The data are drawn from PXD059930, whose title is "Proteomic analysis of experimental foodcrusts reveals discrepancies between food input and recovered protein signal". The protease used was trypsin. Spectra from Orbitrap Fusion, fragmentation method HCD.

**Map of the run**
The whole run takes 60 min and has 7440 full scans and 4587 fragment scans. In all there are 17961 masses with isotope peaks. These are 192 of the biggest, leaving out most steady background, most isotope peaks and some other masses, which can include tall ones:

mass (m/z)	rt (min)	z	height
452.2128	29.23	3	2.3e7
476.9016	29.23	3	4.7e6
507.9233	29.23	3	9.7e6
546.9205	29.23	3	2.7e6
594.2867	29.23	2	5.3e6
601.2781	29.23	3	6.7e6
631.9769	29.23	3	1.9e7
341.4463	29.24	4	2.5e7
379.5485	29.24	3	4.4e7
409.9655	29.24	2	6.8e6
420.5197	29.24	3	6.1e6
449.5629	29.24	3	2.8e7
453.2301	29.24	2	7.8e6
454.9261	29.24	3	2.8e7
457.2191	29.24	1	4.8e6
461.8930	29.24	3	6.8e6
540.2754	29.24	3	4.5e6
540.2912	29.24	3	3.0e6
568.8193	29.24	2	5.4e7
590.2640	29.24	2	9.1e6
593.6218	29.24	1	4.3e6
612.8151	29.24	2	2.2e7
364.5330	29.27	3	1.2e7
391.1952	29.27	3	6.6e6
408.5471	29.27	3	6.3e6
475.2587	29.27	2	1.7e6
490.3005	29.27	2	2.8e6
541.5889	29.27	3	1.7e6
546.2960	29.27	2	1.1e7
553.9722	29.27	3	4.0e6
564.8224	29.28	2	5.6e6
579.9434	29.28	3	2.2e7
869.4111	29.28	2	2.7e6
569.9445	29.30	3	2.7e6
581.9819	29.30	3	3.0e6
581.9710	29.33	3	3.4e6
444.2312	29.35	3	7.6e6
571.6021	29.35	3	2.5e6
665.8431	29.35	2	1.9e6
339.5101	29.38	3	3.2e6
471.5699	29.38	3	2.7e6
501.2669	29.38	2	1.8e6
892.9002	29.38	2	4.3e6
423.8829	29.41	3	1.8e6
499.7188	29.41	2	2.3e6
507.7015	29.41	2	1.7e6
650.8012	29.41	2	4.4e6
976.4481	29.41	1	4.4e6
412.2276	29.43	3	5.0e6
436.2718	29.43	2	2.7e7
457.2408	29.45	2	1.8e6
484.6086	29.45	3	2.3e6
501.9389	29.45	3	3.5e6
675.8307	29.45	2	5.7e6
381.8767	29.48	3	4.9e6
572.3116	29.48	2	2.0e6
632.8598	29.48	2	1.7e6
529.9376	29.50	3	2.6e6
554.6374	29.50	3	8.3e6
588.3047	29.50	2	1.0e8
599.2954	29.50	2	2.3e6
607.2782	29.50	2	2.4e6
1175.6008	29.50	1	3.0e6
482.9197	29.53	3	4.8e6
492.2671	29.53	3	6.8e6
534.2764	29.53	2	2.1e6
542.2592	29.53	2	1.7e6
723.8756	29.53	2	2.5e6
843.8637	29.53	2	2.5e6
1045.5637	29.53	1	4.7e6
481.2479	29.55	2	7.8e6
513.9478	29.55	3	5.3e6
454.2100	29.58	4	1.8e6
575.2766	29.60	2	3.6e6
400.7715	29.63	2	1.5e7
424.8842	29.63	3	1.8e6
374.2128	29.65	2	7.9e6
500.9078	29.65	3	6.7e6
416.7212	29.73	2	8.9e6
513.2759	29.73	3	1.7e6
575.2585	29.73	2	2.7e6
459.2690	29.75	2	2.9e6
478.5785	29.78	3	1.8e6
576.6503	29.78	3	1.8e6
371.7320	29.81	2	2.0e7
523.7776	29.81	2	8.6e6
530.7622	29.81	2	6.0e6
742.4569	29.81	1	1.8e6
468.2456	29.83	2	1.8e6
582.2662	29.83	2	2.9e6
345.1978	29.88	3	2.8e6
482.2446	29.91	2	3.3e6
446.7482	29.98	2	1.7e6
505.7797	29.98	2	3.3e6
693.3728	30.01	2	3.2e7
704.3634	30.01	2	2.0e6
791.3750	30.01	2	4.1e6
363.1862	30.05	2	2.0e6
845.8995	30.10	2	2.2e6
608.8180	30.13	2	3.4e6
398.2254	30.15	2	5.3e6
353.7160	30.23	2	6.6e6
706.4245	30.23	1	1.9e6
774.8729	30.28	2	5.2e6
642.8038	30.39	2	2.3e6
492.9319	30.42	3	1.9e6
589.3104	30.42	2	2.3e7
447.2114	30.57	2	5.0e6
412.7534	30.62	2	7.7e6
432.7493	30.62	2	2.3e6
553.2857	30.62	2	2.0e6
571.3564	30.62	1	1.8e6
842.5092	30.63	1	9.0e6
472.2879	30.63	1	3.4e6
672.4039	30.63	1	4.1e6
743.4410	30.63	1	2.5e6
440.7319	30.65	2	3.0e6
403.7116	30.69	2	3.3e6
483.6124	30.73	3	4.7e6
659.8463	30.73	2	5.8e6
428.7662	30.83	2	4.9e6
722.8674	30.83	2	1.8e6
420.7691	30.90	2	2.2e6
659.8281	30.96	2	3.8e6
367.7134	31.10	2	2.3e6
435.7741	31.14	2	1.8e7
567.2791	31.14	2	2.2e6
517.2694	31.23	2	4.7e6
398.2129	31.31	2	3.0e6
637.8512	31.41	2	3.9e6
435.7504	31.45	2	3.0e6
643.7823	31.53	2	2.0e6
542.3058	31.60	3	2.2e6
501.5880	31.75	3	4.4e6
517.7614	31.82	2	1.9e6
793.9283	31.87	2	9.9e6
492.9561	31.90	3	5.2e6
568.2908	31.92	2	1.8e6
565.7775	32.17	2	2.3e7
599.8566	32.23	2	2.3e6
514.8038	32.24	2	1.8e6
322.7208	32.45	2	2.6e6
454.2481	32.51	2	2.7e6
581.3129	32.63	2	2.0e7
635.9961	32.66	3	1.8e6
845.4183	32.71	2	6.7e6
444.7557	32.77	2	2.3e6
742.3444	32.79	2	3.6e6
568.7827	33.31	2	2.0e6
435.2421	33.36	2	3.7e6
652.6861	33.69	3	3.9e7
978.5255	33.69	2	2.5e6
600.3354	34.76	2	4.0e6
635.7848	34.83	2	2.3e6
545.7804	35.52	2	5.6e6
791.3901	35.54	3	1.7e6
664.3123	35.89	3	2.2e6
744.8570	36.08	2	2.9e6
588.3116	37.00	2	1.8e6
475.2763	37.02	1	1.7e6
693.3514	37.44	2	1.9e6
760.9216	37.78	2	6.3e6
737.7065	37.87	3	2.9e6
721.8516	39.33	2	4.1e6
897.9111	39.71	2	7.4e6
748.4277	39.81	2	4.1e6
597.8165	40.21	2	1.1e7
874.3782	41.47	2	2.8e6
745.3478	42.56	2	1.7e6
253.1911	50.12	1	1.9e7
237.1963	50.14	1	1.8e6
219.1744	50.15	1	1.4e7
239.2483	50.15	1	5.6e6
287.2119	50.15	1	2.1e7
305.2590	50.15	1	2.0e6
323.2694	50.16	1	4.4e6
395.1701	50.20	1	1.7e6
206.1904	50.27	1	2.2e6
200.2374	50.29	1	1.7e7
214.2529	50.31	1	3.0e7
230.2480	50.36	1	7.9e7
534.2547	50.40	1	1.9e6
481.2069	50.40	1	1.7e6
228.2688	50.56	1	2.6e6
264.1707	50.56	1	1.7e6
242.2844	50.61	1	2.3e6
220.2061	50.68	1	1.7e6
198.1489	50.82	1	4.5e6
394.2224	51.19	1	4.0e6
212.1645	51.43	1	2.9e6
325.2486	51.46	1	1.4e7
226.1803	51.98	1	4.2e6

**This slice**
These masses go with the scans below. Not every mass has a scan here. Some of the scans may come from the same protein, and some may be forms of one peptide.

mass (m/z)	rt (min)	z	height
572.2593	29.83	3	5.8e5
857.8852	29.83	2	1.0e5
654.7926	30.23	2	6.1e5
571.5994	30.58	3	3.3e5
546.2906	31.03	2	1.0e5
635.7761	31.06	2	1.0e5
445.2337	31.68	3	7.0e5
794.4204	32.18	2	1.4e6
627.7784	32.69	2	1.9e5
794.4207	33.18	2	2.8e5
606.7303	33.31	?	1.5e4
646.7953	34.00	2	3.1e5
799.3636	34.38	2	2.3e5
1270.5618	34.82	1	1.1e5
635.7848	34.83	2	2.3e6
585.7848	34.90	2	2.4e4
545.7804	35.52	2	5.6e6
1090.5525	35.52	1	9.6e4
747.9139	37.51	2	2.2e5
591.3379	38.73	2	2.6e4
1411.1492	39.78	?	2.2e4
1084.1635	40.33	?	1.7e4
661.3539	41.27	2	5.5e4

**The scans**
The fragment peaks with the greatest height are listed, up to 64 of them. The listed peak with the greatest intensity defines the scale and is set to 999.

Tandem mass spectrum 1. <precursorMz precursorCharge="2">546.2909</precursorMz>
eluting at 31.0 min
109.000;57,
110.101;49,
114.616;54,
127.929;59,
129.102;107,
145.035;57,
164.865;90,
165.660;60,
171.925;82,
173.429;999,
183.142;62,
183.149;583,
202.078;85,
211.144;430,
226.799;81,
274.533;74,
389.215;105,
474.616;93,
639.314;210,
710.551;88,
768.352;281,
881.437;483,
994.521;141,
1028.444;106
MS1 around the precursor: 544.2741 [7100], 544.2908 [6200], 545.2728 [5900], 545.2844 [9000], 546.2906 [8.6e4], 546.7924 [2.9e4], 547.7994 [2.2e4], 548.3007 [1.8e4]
Interpreted peaks: 129.102 [y1-H2O], 183.149 [a2], 211.144 [b2], 389.215 [y4], 639.314 [y6], 768.352 [y7], 881.437 [y8], 994.521 [y9]
Top hit: PLLESYGNAK 99%

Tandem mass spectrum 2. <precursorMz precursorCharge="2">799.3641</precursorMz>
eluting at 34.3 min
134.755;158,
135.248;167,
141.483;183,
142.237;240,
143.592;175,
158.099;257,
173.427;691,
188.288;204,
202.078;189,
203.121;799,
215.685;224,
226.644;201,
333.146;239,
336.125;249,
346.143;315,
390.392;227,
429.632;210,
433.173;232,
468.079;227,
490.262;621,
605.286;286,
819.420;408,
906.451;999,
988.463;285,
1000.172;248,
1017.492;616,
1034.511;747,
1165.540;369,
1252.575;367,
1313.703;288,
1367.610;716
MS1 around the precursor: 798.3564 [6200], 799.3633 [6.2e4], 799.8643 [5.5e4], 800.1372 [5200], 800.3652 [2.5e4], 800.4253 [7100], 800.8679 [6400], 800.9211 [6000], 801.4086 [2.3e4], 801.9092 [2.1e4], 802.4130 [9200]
Interpreted peaks: 203.121 [a2], 346.143 [b3], 433.173 [b4], 490.262 [y4], 605.286 [y5], 819.420 [y7], 906.451 [y8], 1017.492 [y9-NH3], 1034.511 [y9], 1165.540 [y10], 1252.575 [y11], 1367.610 [y12]
Top hit: MVDSMQSTLDSEVR 99%

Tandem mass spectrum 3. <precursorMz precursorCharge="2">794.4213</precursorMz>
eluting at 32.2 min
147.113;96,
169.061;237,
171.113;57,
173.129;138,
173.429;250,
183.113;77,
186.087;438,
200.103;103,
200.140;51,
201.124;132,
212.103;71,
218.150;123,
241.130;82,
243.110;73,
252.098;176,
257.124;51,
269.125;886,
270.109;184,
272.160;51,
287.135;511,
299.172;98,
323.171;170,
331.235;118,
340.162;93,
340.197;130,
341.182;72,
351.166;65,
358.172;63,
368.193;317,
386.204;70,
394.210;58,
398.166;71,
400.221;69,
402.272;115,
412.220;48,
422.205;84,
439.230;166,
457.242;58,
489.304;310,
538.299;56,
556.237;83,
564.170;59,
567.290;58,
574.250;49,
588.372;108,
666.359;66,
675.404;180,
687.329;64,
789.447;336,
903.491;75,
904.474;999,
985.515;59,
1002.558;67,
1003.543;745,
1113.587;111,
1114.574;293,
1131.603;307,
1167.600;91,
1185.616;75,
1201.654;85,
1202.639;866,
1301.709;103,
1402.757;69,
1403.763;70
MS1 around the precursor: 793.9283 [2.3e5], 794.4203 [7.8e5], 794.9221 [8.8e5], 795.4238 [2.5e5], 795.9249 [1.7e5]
Interpreted peaks: 147.113 [y1], 169.061 [b2-NH3], 171.113 [VA internal], 186.087 [b2], 200.103 [AQ internal], 200.140 [y2-H2O], 201.124 [y2-NH3], 218.150 [y2], 269.125 [b3-H2O], 270.109 [b3-NH3], 272.160 [TVA internal], 287.135 [b3], 299.172 [VAQ internal], 331.235 [y3], 368.193 [b4-H2O], 386.204 [b4], 400.221 [QTVA internal], 402.272 [y4], 439.230 [b5-H2O], 457.242 [b5], 489.304 [y5], 567.290 [b6-H2O], 588.372 [y6], 666.359 [b7-H2O], 675.404 [y7], 789.447 [y8], 904.474 [y9], 1003.543 [y10], 1113.587 [y11-H2O], 1114.574 [y11-NH3], 1131.603 [y11], 1185.616 [y12-NH3], 1202.639 [y12], 1301.709 [y13], 1402.757 [y14], 1403.763 [y14 M+1]
Top hit: GQTVAQVN[Deamidated]NSVSALAK 95%

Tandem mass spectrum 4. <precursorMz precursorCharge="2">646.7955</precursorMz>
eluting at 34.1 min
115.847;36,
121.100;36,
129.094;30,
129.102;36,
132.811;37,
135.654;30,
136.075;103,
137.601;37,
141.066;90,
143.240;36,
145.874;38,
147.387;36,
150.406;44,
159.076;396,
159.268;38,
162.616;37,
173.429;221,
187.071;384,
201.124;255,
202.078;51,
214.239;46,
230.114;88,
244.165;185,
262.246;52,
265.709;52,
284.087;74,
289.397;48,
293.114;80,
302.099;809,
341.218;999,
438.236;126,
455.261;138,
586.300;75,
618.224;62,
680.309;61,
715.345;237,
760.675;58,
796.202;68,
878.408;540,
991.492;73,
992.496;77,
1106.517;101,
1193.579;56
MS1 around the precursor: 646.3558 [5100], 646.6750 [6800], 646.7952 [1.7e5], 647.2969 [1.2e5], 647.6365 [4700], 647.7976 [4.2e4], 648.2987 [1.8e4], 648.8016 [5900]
Interpreted peaks: 129.102 [y1-H2O], 136.075 [Y immonium], 159.076 [a2], 187.071 [b2], 244.165 [y2], 284.087 [b3-H2O], 293.114 [YE internal], 302.099 [b3], 341.218 [y3], 438.236 [y4-NH3], 455.261 [y4], 586.300 [y5], 715.345 [y6], 878.408 [y7], 991.492 [y8], 992.496 [y8 M+1], 1106.517 [y9]
Top hit: DADIYEMNPPK 99%

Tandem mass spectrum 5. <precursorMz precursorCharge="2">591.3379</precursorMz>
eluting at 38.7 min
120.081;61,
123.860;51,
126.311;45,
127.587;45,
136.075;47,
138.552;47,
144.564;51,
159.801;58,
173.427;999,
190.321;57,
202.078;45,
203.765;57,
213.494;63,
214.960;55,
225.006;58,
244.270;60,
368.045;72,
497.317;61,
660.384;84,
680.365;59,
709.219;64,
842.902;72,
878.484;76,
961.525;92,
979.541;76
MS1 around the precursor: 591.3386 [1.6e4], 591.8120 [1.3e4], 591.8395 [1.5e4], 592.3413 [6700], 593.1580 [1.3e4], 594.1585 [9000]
Interpreted peaks: 120.081 [F immonium], 136.075 [Y immonium], 497.317 [b4], 660.384 [b5], 878.484 [b7], 961.525 [b8-H2O], 979.541 [b8]
Top hit: RVIQYFATIA 80% or other 20%

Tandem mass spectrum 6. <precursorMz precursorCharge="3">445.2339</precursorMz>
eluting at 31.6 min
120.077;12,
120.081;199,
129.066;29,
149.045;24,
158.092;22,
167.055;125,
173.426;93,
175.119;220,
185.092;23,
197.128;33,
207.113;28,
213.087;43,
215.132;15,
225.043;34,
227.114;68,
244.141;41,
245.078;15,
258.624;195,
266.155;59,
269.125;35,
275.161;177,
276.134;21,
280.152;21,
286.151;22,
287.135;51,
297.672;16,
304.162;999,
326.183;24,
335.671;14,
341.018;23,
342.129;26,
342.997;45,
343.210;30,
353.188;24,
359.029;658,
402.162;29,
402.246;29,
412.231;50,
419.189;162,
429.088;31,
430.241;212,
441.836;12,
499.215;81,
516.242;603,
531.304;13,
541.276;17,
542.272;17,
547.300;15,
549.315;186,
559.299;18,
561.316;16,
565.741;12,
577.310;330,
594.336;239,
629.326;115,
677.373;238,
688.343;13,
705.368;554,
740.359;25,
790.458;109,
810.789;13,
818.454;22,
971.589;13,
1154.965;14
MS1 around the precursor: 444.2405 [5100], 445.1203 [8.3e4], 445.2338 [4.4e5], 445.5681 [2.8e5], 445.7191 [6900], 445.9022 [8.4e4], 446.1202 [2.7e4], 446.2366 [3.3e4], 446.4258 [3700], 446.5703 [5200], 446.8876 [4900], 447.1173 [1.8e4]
Interpreted peaks: 120.081 [F immonium], 158.092 [y1-NH3], 175.119 [y1], 185.092 [PD-CO internal], 207.113 [b4-NH3 2+], 213.087 [PD internal], 227.114 [b2-NH3], 244.141 [b2], 245.078 [DE internal], 258.624 [y4 2+], 276.134 [FQ internal], 280.152 [b5-H2O 2+], 286.151 [y2-H2O], 287.135 [y2-NH3], 304.162 [y2], 326.183 [b3-NH3], 342.129 [PDE internal], 343.210 [b3], 353.188 [b6 2+], 402.162 [y3-NH3], 402.246 [a4], 412.231 [b4-H2O], 419.189 [y3], 430.241 [b4], 499.215 [y4-NH3], 516.242 [y4], 549.315 [a5], 559.299 [b5-H2O], 577.310 [b5], 629.326 [y5], 677.373 [a6], 688.343 [b6-NH3], 705.368 [b6], 740.359 [y6-NH3], 790.458 [a7], 818.454 [b7]
Top hit: SRVSFQLPDER 99%

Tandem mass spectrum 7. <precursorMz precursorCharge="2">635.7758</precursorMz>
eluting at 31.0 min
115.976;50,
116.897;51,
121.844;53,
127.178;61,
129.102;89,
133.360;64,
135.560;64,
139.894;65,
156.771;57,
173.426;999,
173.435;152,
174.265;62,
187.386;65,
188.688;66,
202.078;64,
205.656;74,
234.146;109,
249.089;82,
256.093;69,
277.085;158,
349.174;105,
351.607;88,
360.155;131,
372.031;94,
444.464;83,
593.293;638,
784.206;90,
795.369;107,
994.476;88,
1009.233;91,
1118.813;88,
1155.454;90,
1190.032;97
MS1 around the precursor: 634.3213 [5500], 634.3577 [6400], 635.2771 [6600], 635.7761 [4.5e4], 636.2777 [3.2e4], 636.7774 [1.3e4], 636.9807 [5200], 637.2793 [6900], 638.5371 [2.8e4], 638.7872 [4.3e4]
Interpreted peaks: 129.102 [y1-H2O], 234.146 [y2], 249.089 [a2], 277.085 [b2], 349.174 [y3], 360.155 [PFD internal], 593.293 [y5], 795.369 [y7], 994.476 [y9]
Top hit: M[Oxidation]EAQAMPFDSK 99%

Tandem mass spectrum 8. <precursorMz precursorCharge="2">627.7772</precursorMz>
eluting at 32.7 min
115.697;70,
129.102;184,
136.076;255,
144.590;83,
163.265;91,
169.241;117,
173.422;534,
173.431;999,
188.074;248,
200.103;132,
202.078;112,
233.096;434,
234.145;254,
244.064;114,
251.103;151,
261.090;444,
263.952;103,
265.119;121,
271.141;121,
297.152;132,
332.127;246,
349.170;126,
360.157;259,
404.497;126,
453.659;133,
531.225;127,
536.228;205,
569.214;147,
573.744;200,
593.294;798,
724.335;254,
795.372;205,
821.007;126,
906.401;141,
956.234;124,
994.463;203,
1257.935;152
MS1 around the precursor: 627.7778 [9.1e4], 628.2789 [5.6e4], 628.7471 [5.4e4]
Compared with scan 7, the neutral mass is about 16.00 Da lighter. Shared peaks include that scan's y2, y3, y5, y7 and y9. Moved by the same mass: scan 7's b2 to 261.090.
Interpreted peaks: 129.102 [y1-H2O], 200.103 [AQ internal], 233.096 [a2], 234.145 [y2], 261.090 [b2], 271.141 [AQA internal], 297.152 [y5 2+], 332.127 [b3], 349.170 [y3], 360.157 [PFD internal], 531.225 [b5], 593.294 [y5], 724.335 [y6], 795.372 [y7], 994.463 [y9]
Top hit: MEAQAMPFDSK 99%

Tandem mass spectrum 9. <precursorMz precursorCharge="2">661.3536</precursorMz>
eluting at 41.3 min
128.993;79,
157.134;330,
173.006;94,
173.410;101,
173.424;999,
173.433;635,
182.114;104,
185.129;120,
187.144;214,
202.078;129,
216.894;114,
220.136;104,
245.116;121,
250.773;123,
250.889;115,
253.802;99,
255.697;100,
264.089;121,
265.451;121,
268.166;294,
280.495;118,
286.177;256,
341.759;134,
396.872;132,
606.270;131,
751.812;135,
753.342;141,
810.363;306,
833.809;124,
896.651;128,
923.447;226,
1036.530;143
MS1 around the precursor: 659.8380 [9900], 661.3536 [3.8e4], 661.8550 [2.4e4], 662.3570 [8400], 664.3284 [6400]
Interpreted peaks: 157.134 [a2], 185.129 [b2], 268.166 [b3-H2O], 286.177 [b3], 606.270 [y5], 753.342 [y6], 810.363 [y7], 923.447 [y8], 1036.530 [y9]
Top hit: AITILGFTNDEK 99%

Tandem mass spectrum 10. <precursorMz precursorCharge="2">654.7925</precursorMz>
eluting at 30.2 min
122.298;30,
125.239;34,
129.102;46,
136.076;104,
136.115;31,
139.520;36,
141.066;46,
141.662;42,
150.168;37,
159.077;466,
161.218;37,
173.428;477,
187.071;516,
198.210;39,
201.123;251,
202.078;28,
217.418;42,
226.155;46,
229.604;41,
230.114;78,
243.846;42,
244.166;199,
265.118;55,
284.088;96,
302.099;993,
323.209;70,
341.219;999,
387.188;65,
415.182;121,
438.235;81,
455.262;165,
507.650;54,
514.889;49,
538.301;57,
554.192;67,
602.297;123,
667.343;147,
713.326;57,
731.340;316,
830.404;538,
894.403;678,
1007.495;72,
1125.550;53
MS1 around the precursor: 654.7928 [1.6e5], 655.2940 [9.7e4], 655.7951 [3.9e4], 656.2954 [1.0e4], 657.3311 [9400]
Against scan 4, the neutral mass is about 15.99 Da heavier. The peaks in common include scan 4's b2, b3, y2, y3 and y4. Shifted by that mass: scan 4's y5 to 602.297, y6 to 731.340, y7 to 894.403, y8 to 1007.495.
Interpreted peaks: 129.102 [y1-H2O], 136.076 [Y immonium], 159.077 [a2], 187.071 [b2], 226.155 [y2-H2O], 244.166 [y2], 284.088 [b3-H2O], 302.099 [b3], 323.209 [y3-H2O], 341.219 [y3], 387.188 [a4], 415.182 [b4], 438.235 [y4-NH3], 455.262 [y4], 538.301 [y5-CH4SO], 554.192 [YEM[Oxidation]N internal], 602.297 [y5], 667.343 [y6-CH4SO], 713.326 [y6-H2O], 731.340 [y6], 830.404 [y7-CH4SO], 894.403 [y7], 1007.495 [y8]
Top hit: DADIYEM[Oxidation]NPPK 99%

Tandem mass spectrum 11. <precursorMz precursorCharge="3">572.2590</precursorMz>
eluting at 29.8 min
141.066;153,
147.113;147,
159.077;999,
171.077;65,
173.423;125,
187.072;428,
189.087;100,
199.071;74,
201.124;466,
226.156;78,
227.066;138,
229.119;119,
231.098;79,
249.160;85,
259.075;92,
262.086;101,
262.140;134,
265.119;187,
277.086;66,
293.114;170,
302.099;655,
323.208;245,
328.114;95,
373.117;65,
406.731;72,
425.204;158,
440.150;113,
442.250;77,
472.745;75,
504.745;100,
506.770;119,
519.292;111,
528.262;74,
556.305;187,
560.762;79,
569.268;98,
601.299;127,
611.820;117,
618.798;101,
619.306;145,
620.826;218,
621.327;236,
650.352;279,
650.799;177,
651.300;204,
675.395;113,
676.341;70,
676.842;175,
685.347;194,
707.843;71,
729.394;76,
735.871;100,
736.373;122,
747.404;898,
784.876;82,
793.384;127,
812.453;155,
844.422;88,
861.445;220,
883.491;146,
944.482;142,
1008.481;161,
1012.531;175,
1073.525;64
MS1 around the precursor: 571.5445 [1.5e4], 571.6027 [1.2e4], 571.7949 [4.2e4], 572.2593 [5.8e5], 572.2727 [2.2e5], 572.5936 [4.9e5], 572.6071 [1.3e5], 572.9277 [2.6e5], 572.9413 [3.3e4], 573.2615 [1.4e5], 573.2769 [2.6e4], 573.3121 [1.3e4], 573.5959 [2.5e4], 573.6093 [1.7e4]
Against scan 10, the neutral mass is about 406.18 Da heavier. Recurring here: scan 10's b2 and b3. Moved by the same mass: scan 10's y2 to 650.352 (y5 here), y3 to 747.404 (y6 here), y4 to 861.445 (y7 here), y5 to 1008.481 (y8 here).
Interpreted peaks: 147.113 [y1], 159.077 [a2], 187.072 [b2], 201.124 [DI-CO internal], 226.156 [PK internal], 229.119 [DI internal], 259.075 [EM[Oxidation]-H2O internal], 262.086 [M[Oxidation]N internal], 262.140 [y2], 265.119 [YE-CO internal], 277.086 [EM[Oxidation] internal], 293.114 [YE internal], 302.099 [b3], 323.208 [PPK internal], 425.204 [y3], 440.150 [YEM[Oxidation] internal], 472.745 [y8-CH4SO 2+], 504.745 [y8 2+], 569.268 [y9 2+], 601.299 [PPKYD internal], 618.798 [y10-CH4SO 2+], 619.306 [y10-CH4SO 2+ M+1], 650.352 [y5], 650.799 [y10 2+], 651.300 [y10 2+ M+1], 729.394 [y6-H2O], 747.404 [y6], 844.422 [y7-NH3], 861.445 [y7], 944.482 [y8-CH4SO], 1008.481 [y8], 1073.525 [y9-CH4SO]
Top hit: DADIYEM[Oxidation]NPPKYDK 99%

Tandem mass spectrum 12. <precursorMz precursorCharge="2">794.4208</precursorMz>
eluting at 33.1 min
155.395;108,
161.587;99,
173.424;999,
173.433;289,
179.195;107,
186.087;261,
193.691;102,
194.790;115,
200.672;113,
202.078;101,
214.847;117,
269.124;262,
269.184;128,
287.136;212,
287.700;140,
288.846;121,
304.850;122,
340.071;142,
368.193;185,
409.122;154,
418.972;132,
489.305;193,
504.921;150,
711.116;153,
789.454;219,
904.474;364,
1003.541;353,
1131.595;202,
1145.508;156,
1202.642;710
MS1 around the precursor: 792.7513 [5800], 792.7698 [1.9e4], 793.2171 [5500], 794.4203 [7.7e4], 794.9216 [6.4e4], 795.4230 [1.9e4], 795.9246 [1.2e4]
Same precursor as scan 3. Shared peaks include scan 3's b2, b3, y5, y8, y9, y10, y11 and y12.
Interpreted peaks: 186.087 [b2], 269.124 [b3-H2O], 287.136 [b3], 368.193 [b4-H2O], 489.305 [y5], 789.454 [y8], 904.474 [y9], 1003.541 [y10], 1131.595 [y11], 1202.642 [y12]
Top hit: GQTVAQVN[Deamidated]NSVSALAK 90% or GQTVAQVNN[Deamidated]SVSALAK 5%
The doubt is over which residue is modified.

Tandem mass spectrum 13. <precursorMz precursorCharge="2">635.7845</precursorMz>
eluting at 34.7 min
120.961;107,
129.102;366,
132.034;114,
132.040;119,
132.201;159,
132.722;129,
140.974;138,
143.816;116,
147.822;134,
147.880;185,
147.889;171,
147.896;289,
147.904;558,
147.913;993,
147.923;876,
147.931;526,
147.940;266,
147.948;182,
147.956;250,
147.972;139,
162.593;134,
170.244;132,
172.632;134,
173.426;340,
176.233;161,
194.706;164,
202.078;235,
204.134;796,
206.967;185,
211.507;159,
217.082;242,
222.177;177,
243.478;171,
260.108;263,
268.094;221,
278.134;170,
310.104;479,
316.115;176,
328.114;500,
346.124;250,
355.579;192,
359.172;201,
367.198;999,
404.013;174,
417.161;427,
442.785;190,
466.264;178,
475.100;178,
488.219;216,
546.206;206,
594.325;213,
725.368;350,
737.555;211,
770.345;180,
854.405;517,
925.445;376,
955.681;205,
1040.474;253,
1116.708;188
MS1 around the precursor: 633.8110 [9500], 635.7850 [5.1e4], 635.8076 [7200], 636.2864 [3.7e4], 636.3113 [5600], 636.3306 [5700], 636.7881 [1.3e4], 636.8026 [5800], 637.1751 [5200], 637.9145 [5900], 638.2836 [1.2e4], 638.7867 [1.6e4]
Interpreted peaks: 129.102 [y1-H2O], 204.134 [y2], 316.115 [DAE internal], 328.114 [b3-H2O], 346.124 [b3], 359.172 [MQV internal], 367.198 [y3], 417.161 [b4], 466.264 [y4], 488.219 [EMQV internal], 546.206 [b5], 594.325 [y5], 725.368 [y6], 854.405 [y7], 925.445 [y8], 1040.474 [y9]
Top hit: [Acetyl]-STDAEMQVYGK 99%

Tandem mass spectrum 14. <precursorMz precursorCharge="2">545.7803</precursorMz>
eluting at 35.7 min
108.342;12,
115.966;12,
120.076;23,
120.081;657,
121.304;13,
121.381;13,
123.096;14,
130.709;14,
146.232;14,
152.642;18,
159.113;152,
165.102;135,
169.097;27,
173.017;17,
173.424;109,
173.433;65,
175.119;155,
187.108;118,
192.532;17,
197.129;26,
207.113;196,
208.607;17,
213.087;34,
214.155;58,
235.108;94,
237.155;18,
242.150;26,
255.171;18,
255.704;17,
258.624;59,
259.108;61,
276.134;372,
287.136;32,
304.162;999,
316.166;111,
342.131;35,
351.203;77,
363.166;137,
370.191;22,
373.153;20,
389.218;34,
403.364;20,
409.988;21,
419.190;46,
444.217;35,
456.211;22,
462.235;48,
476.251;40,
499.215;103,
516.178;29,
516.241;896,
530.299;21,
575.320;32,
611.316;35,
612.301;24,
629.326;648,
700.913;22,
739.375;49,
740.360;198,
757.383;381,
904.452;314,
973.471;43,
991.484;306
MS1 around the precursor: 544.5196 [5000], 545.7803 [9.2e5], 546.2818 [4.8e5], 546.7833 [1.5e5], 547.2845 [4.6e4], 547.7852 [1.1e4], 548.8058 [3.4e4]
Compared with scan 6, the neutral mass is about 243.13 Da lighter. The peaks in common include that scan's y1, y2, y3, y4, y4 2+ and y5. Shifted by that mass: scan 6's b4 to 187.108 (b2 here), b6 to 462.235 (b4 here), b7 to 575.320 (b5 here).
Interpreted peaks: 120.081 [F immonium], 159.113 [a2], 169.097 [b2-H2O], 175.119 [y1], 187.108 [b2], 207.113 [SF-CO internal], 213.087 [PD internal], 214.155 [QL-CO internal], 235.108 [SF internal], 242.150 [QL internal], 258.624 [y4 2+], 276.134 [FQ internal], 287.136 [y2-NH3], 304.162 [y2], 316.166 [b3-H2O], 342.131 [PDE internal], 363.166 [SFQ internal], 370.191 [y6-H2O 2+], 389.218 [FQL internal], 419.190 [y3], 462.235 [b4], 476.251 [SFQL internal], 499.215 [y4-NH3], 516.241 [y4], 575.320 [b5], 611.316 [y5-H2O], 612.301 [y5-NH3], 629.326 [y5], 739.375 [y6-H2O], 740.360 [y6-NH3], 757.383 [y6], 904.452 [y7], 973.471 [y8-H2O], 991.484 [y8]
Top hit: VSFQLPDER 99%

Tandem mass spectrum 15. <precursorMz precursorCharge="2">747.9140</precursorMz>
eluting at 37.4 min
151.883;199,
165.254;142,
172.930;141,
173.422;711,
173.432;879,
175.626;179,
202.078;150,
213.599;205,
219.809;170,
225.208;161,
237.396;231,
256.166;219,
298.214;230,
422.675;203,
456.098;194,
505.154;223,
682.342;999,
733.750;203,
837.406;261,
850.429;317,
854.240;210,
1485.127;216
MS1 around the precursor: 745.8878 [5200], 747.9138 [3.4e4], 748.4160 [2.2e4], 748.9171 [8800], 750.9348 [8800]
Interpreted peaks: 256.166 [LAA internal], 298.214 [b3], 682.342 [y6], 850.429 [y8]
Top hit: ILAALYPAPPPEDK 60% or other 40%

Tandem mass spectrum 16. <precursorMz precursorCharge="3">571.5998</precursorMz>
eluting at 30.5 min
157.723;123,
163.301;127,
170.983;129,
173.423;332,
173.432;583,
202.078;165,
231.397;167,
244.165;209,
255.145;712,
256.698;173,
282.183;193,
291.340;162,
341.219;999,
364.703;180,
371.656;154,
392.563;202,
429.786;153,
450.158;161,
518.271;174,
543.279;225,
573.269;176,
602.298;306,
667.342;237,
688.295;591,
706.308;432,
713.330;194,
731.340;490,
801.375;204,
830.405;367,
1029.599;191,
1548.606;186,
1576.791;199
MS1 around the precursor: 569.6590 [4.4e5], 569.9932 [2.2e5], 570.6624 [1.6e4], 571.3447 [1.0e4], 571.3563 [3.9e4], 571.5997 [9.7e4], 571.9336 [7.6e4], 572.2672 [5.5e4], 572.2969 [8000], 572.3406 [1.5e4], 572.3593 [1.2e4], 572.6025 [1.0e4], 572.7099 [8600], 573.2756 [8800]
Compared with scan 10, the neutral mass is about 404.21 Da heavier. Shared peaks include scan 10's y2, y3, y5 and y6. Shifted by that mass: that scan's b3 to 706.308 (b6 here).
Interpreted peaks: 244.165 [y2], 341.219 [y3], 573.269 [b5-H2O], 602.298 [y5], 667.342 [y6-CH4SO], 688.295 [b6-H2O], 706.308 [b6], 713.330 [y6-H2O], 731.340 [y6], 801.375 [b7-H2O], 830.405 [y7-CH4SO]
Top hit: EFKDADIYEM[Oxidation]NPPK 90%

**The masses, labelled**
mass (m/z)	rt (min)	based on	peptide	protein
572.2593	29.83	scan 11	DADIYEM[Oxidation]NPPKYDK	Myosin heavy chain, fast skeletal muscle (A0ABM3CJA1)
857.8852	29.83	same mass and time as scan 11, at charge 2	DADIYEM[Oxidation]NPPKYDK	Myosin heavy chain, fast skeletal muscle (A0ABM3CJA1)
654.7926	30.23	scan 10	DADIYEM[Oxidation]NPPK	Myosin heavy chain, fast skeletal muscle (A0ABM3CJA1)
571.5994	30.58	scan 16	EFKDADIYEM[Oxidation]NPPK	Myosin heavy chain, fast skeletal muscle (A0ABM3CJA1)
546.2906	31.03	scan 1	PLLESYGNAK	Myosin heavy chain, fast skeletal muscle (A0ABM3CJA1)
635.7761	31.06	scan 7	M[Oxidation]EAQAMPFDSK	Myosin heavy chain, fast skeletal muscle (A0ABM3CJA1)
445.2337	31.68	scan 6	SRVSFQLPDER	Myosin heavy chain, fast skeletal muscle (A0ABM3CJA1)
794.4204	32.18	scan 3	GQTVAQVN[Deamidated]NSVSALAK	Myosin heavy chain, fast skeletal muscle (A0ABM3CJA1)
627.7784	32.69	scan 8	MEAQAMPFDSK	Myosin heavy chain, fast skeletal muscle (A0ABM3CJA1)
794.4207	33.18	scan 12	GQTVAQVN[Deamidated]NSVSALAK (site uncertain)	Myosin heavy chain, fast skeletal muscle (A0ABM3CJA1)
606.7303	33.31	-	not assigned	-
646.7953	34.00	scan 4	DADIYEMNPPK	Myosin heavy chain, fast skeletal muscle (A0ABM3CJA1)
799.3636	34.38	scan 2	MVDSMQSTLDSEVR	a variant or close relative of Myosin heavy chain, fast skeletal muscle (A0ABM3CJA1)
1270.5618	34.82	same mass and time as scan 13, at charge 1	[Acetyl]-STDAEMQVYGK	Myosin heavy chain, fast skeletal muscle (A0ABM3CJA1)
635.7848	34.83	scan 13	[Acetyl]-STDAEMQVYGK	Myosin heavy chain, fast skeletal muscle (A0ABM3CJA1)
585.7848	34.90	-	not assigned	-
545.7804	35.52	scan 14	VSFQLPDER	Myosin heavy chain, fast skeletal muscle (A0ABM3CJA1)
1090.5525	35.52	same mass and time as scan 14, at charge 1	VSFQLPDER	Myosin heavy chain, fast skeletal muscle (A0ABM3CJA1)
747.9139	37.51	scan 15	ILAALYPAPPPEDK (uncertain)	a variant or close relative of Myosin heavy chain, fast skeletal muscle (A0ABM3CJA1), if the peptide is right
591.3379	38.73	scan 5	RVIQYFATIA (uncertain)	Myosin heavy chain, fast skeletal muscle (A0ABM3CJA1) (or a close relative), if the peptide is right
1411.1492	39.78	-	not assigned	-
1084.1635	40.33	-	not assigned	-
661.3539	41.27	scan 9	AITILGFTNDEK	a variant or close relative of Myosin heavy chain, fast skeletal muscle (A0ABM3CJA1)

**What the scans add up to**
- Scans 1, 2, 3, 4, 6, 7, 8, 9, 10, 11, 12, 13, 14 and 16: 11 peptides of Myosin heavy chain, fast skeletal muscle (LOC106591213, A0ABM3CJA1, Salmo salar) or of its close relatives. Scans 5 and 15 may belong here too.